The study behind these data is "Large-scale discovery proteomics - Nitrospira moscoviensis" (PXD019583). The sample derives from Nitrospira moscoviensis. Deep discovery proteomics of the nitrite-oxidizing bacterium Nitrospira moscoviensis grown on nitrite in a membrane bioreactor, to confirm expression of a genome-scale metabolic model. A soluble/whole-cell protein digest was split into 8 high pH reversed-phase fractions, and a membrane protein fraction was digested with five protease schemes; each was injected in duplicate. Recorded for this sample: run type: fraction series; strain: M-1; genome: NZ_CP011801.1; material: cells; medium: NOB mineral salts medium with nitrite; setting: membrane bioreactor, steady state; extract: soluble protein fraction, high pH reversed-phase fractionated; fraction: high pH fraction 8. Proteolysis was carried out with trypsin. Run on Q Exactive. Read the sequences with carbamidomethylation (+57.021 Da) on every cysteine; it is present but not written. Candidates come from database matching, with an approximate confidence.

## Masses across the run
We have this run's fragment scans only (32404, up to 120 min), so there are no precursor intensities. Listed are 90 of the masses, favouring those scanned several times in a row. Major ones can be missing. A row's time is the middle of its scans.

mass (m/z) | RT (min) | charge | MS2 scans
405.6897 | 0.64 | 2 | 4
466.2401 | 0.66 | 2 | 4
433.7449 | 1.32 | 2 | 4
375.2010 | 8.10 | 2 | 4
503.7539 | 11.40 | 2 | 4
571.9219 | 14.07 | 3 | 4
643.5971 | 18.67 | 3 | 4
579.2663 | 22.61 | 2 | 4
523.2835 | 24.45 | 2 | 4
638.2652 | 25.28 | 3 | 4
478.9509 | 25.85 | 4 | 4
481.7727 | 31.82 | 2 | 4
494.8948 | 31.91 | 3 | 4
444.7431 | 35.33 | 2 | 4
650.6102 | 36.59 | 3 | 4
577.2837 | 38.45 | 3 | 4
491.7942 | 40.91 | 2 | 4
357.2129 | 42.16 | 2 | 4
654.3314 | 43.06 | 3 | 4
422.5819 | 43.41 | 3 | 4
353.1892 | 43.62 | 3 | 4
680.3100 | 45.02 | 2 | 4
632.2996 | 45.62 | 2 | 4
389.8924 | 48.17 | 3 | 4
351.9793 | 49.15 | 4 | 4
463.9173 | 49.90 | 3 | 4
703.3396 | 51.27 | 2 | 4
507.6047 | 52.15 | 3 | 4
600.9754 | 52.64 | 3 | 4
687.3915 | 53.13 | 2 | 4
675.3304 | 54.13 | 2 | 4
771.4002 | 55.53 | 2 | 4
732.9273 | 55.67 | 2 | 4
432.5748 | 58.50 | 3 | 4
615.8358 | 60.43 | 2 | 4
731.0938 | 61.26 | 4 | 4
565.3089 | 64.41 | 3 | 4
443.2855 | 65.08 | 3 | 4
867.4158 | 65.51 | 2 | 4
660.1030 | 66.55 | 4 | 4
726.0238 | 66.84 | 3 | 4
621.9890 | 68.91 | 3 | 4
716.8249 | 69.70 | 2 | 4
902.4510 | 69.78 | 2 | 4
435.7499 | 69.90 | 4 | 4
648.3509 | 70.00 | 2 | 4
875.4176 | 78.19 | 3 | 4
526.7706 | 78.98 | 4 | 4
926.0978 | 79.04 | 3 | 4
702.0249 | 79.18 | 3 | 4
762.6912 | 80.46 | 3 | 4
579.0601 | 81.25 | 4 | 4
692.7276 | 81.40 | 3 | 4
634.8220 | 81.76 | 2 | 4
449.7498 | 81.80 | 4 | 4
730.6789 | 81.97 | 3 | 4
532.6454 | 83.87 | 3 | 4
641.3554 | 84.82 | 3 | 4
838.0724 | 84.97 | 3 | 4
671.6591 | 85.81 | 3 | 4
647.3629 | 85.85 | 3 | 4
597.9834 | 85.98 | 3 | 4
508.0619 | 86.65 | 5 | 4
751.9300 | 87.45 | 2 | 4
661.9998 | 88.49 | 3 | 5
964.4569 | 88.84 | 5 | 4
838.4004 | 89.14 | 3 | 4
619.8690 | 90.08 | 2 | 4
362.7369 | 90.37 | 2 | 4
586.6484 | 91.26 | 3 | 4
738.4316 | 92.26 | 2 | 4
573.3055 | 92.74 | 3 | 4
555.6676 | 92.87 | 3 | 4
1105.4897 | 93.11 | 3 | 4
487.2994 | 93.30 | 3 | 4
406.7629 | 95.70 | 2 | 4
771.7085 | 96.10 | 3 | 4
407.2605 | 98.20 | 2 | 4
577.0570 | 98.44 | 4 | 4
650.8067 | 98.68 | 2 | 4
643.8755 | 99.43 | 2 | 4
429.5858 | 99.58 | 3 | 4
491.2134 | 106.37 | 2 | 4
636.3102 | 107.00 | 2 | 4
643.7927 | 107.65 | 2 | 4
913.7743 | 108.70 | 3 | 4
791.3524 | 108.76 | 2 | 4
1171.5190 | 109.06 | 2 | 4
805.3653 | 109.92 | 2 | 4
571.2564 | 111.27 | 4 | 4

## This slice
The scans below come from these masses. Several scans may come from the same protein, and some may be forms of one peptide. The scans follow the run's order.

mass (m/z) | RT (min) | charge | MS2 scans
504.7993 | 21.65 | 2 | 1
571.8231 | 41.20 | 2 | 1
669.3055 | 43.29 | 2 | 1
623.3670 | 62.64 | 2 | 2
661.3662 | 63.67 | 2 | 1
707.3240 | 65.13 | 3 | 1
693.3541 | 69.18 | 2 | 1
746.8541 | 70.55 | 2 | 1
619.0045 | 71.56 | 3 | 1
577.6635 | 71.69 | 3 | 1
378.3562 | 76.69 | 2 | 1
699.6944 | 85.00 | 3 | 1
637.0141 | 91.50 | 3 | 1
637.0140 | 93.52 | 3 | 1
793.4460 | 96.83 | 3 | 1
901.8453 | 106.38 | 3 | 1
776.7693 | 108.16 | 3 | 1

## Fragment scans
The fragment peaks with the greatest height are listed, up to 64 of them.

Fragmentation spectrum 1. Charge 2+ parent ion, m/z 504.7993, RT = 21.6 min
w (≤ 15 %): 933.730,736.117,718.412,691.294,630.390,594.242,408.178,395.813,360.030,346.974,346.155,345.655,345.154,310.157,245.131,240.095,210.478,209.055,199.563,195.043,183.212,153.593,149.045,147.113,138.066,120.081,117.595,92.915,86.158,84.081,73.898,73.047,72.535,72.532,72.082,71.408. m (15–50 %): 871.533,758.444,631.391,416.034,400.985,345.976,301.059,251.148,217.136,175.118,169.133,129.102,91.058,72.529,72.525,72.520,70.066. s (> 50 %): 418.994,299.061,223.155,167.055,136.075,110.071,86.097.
Assignment: HLQASIIAR [99%]
Fragment matches:
86.10 → imm L/I
110.07 → imm H
175.12 → y1
223.16 → a2
251.15 → b2
630.39 → y6
758.44 → y7
871.53 → y8

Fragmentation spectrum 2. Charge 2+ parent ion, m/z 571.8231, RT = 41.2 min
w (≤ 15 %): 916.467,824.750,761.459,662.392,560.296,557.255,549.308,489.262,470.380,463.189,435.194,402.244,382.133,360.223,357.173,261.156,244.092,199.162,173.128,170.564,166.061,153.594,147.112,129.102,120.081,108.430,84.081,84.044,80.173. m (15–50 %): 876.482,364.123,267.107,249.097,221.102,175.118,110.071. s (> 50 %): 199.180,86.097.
Assignment: LIDQIAEVNK [99%]
Fragment matches:
84.04 → imm E-H2O
84.08 → imm K-NH3
86.10 → imm L/I
129.10 → y1-H2O
147.11 → y1
199.18 → a2
261.16 → y2
357.17 → IDQ internal
360.22 → y3
489.26 → y4
560.30 → y5
916.47 → y8
Looks chimeric with: EHDVLFLNR (2+, m/z 571.80): y1 175.12, b2 267.11, b3 382.13, y3 402.24, y4 549.31, y5 662.39, y6 761.46

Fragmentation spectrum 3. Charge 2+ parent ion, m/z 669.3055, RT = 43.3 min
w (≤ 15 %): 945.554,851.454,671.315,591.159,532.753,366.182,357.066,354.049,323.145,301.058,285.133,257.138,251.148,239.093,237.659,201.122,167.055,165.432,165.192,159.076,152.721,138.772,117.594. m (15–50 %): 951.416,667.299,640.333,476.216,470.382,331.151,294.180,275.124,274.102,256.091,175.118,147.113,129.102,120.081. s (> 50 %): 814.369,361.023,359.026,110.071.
Assignment: ASDIHFESFER [99%]
Fragment matches:
110.07 → imm H
120.08 → imm F
159.08 → b2
175.12 → y1
251.15 → IH internal
256.09 → b3-H2O
257.14 → HF-CO internal
274.10 → b3
285.13 → HF internal
476.22 → y7^2
532.75 → y8^2
667.30 → y5
671.32 → b6
814.37 → y6
951.42 → y7

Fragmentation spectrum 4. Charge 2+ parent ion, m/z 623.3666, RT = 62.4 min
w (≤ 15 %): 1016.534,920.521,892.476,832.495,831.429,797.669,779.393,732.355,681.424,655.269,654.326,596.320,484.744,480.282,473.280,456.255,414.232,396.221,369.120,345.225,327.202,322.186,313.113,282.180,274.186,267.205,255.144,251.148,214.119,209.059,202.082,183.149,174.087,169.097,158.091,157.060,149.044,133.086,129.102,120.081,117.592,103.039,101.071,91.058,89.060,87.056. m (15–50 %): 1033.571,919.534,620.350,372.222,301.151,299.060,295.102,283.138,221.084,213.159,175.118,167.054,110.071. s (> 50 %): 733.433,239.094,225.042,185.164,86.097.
Assignment: LVNSVLFQAVR [99%]
Fragment matches:
86.10 → imm L/I
87.06 → imm N
101.07 → imm Q
120.08 → imm F
158.09 → y1-NH3
174.09 → NS-CO internal
175.12 → y1
185.16 → a2
202.08 → NS internal
213.16 → b2
214.12 → VN internal
274.19 → y2
283.14 → VNS-H2O internal
301.15 → VNS internal
327.20 → b3
345.23 → y3
396.22 → b4-H2O
414.23 → b4
456.26 → y4-NH3
473.28 → y4
620.35 → y5
733.43 → y6
832.50 → y7
919.53 → y8
1016.53 → y9-NH3
1033.57 → y9

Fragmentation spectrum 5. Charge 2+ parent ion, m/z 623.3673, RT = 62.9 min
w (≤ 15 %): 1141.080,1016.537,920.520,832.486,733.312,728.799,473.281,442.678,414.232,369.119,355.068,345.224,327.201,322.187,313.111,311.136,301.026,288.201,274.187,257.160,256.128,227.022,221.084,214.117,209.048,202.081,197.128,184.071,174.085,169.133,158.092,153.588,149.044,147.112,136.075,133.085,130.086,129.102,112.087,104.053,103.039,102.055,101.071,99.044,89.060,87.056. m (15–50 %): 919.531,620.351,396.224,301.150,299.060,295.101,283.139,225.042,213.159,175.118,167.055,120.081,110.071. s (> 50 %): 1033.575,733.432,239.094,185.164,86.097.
The same precursor as scan 4 and at about the same time. The peaks in common include that scan's y1, y2, y3, y4, y5, y6, y8 and y9.
Assignment: LVNSVLFQAVR [99%]
Fragment matches:
86.10 → imm L/I
87.06 → imm N
101.07 → imm Q
112.09 → imm R-NH3
120.08 → imm F
158.09 → y1-NH3
174.09 → NS-CO internal
175.12 → y1
184.07 → NS-H2O internal
185.16 → a2
202.08 → NS internal
213.16 → b2
214.12 → VN internal
257.16 → y2-NH3
274.19 → y2
283.14 → VNS-H2O internal
301.15 → VNS internal
327.20 → b3
345.22 → y3
396.22 → b4-H2O
414.23 → b4
473.28 → y4
620.35 → y5
733.43 → y6
919.53 → y8
1033.58 → y9

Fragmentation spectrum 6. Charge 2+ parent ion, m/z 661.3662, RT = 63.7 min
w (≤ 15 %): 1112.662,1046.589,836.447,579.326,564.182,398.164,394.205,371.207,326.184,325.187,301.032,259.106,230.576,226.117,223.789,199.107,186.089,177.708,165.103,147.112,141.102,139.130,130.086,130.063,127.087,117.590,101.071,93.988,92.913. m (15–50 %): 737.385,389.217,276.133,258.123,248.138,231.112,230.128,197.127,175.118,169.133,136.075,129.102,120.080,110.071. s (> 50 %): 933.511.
Assignment: QFLPVYAGSAIR [90%]
Fragment matches:
101.07 → a1
120.08 → imm F
136.08 → imm Y
169.13 → PV-CO internal
175.12 → y1
197.13 → PV internal
248.14 → a2
258.12 → b2-H2O
259.11 → b2-NH3
276.13 → b2
371.21 → b3-H2O
389.22 → b3
737.39 → y7
836.45 → y8
933.51 → y9
1046.59 → y10

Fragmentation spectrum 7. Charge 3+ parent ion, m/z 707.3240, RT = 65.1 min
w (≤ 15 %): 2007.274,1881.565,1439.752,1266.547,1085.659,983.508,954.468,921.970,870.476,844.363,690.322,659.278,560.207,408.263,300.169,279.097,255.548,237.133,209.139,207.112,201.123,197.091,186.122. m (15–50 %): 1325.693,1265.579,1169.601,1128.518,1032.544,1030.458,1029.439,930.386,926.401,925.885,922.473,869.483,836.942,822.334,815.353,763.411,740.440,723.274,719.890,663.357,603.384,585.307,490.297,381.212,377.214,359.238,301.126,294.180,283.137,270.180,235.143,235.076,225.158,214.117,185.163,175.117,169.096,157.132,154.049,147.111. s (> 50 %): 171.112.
Assignment: VAVYDGSYHVVDSSEMSFK [99%]
Fragment matches:
147.11 → y1
171.11 → b2
270.18 → b3
294.18 → y2
381.21 → y3
815.35 → y7
844.36 → y15^2
925.89 → y16^2
930.39 → y8
1029.44 → y9
1128.52 → y10
1265.58 → y11
Looks chimeric with: VNSM[+15.9949]FSLGVHYEHLLTTR (3+, m/z 707.36): y1 175.12, b2 214.12, y3 377.21, y4 490.30, y6 740.44, y7 869.48, y8 1032.54, y9 1169.60, y11 1325.69

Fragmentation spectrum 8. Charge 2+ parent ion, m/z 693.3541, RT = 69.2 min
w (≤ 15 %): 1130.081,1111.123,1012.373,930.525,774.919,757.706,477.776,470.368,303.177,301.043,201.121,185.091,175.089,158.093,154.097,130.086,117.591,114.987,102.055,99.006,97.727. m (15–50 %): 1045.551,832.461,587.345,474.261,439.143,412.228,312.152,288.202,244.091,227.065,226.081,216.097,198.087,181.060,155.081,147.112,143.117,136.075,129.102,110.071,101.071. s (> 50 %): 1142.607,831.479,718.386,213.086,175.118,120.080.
Assignment: QDPDVIMIGEIR [99%]
Fragment matches:
101.07 → a1
102.06 → imm E
158.09 → y1-NH3
175.12 → y1
185.09 → DP-CO internal
213.09 → DP internal
216.10 → a2
226.08 → b2-H2O
227.07 → b2-NH3
244.09 → b2
288.20 → y2
312.15 → PDV internal
439.14 → b4-NH3
474.26 → y4
587.35 → y5
718.39 → y6
831.48 → y7
930.53 → y8
1045.55 → y9
1142.61 → y10

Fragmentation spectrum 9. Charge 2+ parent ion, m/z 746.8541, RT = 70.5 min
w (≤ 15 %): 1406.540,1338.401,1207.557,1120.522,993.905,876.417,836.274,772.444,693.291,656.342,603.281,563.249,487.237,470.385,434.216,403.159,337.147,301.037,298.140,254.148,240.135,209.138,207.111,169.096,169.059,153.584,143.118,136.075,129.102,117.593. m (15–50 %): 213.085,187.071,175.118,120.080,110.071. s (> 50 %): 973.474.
Assignment: EGVSFPEALEVCR [99%]
Fragment matches:
120.08 → imm F
169.06 → b2-H2O
175.12 → y1
187.07 → b2
298.14 → PEA internal
434.22 → y3
487.24 → y8^2
876.42 → y7
973.47 → y8
1207.56 → y10

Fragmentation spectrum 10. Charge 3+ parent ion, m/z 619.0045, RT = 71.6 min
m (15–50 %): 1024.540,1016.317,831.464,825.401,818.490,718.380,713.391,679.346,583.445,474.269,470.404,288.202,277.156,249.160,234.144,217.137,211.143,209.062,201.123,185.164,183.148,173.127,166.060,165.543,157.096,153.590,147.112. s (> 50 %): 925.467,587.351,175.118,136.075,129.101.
Compared with scan 8, this peptide measures about 469.30 Da heavier. Shared peaks include scan 8's y1, y2, y4, y5, y6 and y7. Moved by the same mass: that scan's b2 to 713.39 (b6 here).
Assignment: SILRQDPDVIMIGEIR [99%]
Fragment matches:
173.13 → a2
175.12 → y1
201.12 → b2
288.20 → y2
474.27 → y4
587.35 → y5
713.39 → b6
718.38 → y6
831.46 → y7
925.47 → b8
1024.54 → b9

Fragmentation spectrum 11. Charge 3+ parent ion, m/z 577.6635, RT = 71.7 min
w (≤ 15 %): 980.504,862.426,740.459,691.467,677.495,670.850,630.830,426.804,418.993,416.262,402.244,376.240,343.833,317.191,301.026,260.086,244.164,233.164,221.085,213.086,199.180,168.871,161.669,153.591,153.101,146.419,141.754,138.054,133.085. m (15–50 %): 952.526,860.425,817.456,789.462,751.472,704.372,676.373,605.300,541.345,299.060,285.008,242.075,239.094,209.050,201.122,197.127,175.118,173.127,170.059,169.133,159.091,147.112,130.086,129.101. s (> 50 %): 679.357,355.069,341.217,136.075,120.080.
Assignment: YRIDGVLYPVLTPPK [99%]
Fragment matches:
129.10 → y1-H2O
130.09 → y1-NH3
136.08 → imm Y
147.11 → y1
244.16 → y2
341.22 → y3
376.24 → y7^2
605.30 → b5
676.37 → a6
704.37 → b6
751.47 → y7
789.46 → a7
817.46 → b7
952.53 → a8
980.50 → b8

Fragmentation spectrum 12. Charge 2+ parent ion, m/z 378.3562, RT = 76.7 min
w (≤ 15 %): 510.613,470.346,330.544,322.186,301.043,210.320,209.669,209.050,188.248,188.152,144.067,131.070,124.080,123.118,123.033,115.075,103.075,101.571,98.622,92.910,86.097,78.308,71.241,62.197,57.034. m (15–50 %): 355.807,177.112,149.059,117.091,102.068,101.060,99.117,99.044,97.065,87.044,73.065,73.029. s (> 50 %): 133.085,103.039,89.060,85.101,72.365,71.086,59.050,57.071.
Assignment: no reliable match

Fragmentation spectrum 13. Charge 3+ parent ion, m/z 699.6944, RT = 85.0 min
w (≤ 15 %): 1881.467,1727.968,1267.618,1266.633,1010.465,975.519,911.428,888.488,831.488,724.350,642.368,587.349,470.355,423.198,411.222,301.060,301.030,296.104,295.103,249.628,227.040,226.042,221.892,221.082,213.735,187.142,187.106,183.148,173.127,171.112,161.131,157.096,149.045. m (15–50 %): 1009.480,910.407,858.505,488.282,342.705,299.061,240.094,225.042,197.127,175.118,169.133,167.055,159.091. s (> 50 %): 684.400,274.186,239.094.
Assignment: GVVEAMHEGVLSGFPVVDVR [99%]
Fragment matches:
157.10 → b2
169.13 → PV-CO internal
175.12 → y1
197.13 → PV internal
274.19 → y2
342.71 → y6^2
411.22 → PVVD internal
423.20 → HEGV internal
488.28 → y4
587.35 → y5
684.40 → y6
724.35 → b7
888.49 → y8
910.41 → b9
975.52 → y9
1009.48 → b10
1266.63 → b13

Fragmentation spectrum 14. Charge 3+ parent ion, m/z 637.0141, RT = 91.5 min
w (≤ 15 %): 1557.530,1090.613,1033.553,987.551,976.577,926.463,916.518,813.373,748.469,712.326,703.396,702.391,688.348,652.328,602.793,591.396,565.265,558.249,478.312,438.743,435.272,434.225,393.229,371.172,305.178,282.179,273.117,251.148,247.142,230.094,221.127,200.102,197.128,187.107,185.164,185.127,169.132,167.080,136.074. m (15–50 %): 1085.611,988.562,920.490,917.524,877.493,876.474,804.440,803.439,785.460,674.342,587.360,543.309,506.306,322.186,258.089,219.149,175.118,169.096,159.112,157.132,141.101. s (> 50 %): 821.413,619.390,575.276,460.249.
Assignment: IHALALPCLVFVN[+0.9840]GLDR [99%]
Fragment matches:
157.13 → AL-CO internal
175.12 → y1
185.13 → AL internal
219.15 → VF-CO internal
230.09 → PC-CO internal
247.14 → VF internal
251.15 → b2
258.09 → PC internal
273.12 → y2-NH3
282.18 → ALP internal
322.19 → b3
371.17 → LPC internal
435.27 → b4
438.74 → b8^2
460.25 → y4
478.31 → a5
506.31 → b5
558.25 → y5-NH3
575.28 → y5
591.40 → a6
619.39 → b6
674.34 → y6
821.41 → y7
876.47 → b8
920.49 → y8
1033.55 → y9

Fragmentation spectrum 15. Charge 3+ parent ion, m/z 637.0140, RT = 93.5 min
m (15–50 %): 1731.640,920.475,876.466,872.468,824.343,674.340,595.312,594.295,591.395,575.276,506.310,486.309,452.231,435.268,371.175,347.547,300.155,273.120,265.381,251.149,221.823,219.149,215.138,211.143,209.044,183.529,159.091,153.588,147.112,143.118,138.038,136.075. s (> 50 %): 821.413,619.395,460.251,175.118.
The same precursor as scan 14, but 2 min later. The peaks in common include that scan's b6, b8, y1, y4, y5, y6, y7 and y8.
Assignment: IHALALPCLVFVN[+0.9840]GLDR [99%]
Fragment matches:
175.12 → y1
211.14 → LP internal
251.15 → b2
273.12 → y2-NH3
371.18 → LPC internal
435.27 → b4
452.23 → y8-NH3^2
460.25 → y4
506.31 → b5
575.28 → y5
591.40 → a6
619.40 → b6
674.34 → y6
821.41 → y7
876.47 → b8
920.48 → y8

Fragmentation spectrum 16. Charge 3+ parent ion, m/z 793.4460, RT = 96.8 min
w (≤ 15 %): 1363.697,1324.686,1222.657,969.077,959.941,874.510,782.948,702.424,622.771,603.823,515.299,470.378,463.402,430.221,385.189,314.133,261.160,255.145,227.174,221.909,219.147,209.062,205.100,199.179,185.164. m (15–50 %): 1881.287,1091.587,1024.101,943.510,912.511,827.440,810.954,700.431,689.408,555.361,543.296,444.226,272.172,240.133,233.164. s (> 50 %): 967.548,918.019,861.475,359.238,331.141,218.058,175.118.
Assignment: GCLLVITGGEPLVRPDILDIAR at M+1 [99%]
Fragment matches:
175.12 → y1
199.18 → LL-CO internal
218.06 → b2
227.17 → LL internal
331.14 → b3
359.24 → y3
444.23 → b4
515.30 → a5
543.30 → b5
689.41 → y12^2
700.43 → y6
810.95 → y15^2
861.48 → y16^2
912.51 → y8
918.02 → y17^2
967.55 → y18^2
1024.10 → y19^2

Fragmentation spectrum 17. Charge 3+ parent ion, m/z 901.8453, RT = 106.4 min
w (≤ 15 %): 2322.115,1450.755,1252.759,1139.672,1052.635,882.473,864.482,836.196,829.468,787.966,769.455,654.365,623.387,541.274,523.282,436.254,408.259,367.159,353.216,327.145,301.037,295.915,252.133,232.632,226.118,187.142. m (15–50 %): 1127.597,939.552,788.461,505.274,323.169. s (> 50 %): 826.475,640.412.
Assignment: WGTITINLLDPPGALSLLGEPLAALR at M+2 [90%]
Fragment matches:
226.12 → PGA internal
252.13 → PPG internal
323.17 → PPGA internal
327.15 → b3-H2O
353.22 → PLAA internal
367.16 → DPPG internal
436.25 → PPGAL internal
523.28 → PPGALS internal
541.27 → b5-H2O
623.39 → y6-NH3
640.41 → y6
654.37 → b6-H2O
769.46 → y7
787.97 → y16^2
788.46 → y16^2 M+1
826.48 → y8
882.47 → b8-NH3
939.55 → y9
1052.64 → y10
1127.60 → b10
1139.67 → y11
1252.76 → y12

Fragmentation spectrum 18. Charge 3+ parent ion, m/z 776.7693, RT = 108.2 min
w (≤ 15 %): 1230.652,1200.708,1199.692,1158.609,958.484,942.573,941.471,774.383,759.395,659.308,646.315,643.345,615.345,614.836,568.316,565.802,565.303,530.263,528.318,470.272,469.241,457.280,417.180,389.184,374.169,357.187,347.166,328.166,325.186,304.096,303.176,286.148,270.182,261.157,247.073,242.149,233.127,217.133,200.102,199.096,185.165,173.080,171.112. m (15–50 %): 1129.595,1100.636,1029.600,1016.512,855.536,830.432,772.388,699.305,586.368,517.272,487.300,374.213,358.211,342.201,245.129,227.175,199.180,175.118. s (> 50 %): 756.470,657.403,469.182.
Assignment: LIDMGIEPFLVASSVVAVLAQR [99%]
Fragment matches:
171.11 → GI internal
175.12 → y1
199.18 → a2
200.10 → AQ internal
217.13 → PF-CO internal
227.18 → b2
245.13 → PF internal
247.07 → DM internal
261.16 → FL internal
270.18 → VVA internal
286.15 → y2-NH3
303.18 → y2
304.10 → DMG internal
342.20 → b3
357.19 → y3-NH3
358.21 → PFL internal
374.17 → EPF internal
374.21 → y3
417.18 → IDMG internal
457.28 → PFLV internal
470.27 → y4-NH3
487.30 → y4
528.32 → PFLVA internal
530.26 → b5
586.37 → y5
615.35 → PFLVAS internal
643.35 → b6
657.40 → y6
756.47 → y7
772.39 → b7
855.54 → y8
942.57 → y9
1016.51 → b9
1029.60 → y10
1100.64 → y11
1129.60 → b10

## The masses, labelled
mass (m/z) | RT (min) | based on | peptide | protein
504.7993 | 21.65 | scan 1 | HLQASIIAR | gspE
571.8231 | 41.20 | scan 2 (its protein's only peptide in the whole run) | LIDQIAEVNK | Putative Radical SAM superfamily protein, Coenzyme PQQ synthesis protein E (A0A0K2G7K8) (rests on one peptide)
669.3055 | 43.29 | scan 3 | ASDIHFESFER | gspE
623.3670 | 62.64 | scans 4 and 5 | LVNSVLFQAVR | gspE
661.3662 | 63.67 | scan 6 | QFLPVYAGSAIR | fusA
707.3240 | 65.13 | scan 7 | VAVYDGSYHVVDSSEMSFK | fusA
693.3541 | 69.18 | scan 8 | QDPDVIMIGEIR | gspE
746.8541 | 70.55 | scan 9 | EGVSFPEALEVCR | fusA
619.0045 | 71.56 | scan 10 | SILRQDPDVIMIGEIR | gspE
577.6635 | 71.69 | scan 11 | YRIDGVLYPVLTPPK | gspE
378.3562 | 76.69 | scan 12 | unassigned | -
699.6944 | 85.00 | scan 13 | GVVEAMHEGVLSGFPVVDVR | fusA
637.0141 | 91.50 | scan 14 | IHALALPCLVFVN[+0.9840]GLDR | fusA
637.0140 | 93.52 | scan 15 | IHALALPCLVFVN[+0.9840]GLDR | fusA
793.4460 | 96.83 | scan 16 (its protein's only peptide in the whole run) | GCLLVITGGEPLVRPDILDIAR at M+1 | Putative Radical SAM superfamily protein, Coenzyme PQQ synthesis protein E (A0A0K2G7K8) (rests on one peptide)
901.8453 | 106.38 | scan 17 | WGTITINLLDPPGALSLLGEPLAALR at M+2 | fusA
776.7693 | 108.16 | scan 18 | LIDMGIEPFLVASSVVAVLAQR | gspE

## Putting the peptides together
- Scans 1, 3, 4, 5, 8, 10, 11 and 18: 7 peptides of protein-secreting ATPase (gspE, A0A0K2GD48). These scans cover residues 228-238, 241-251, 257-280, 423-438 and 472-493 of its 609 residues.
- Scans 2 and 16: 2 peptides of Putative Radical SAM superfamily protein, Coenzyme PQQ synthesis protein E (NITMOv2_0497, A0A0K2G7K8). These scans cover residues 88-119 of its 460 residues.
- Scans 6, 7, 9, 13, 14, 15 and 17: 6 peptides of Elongation factor G (fusA, A0A0K2GC98). These scans cover residues 71-96, 122-151, 250-261 and 544-582 of its 700 residues.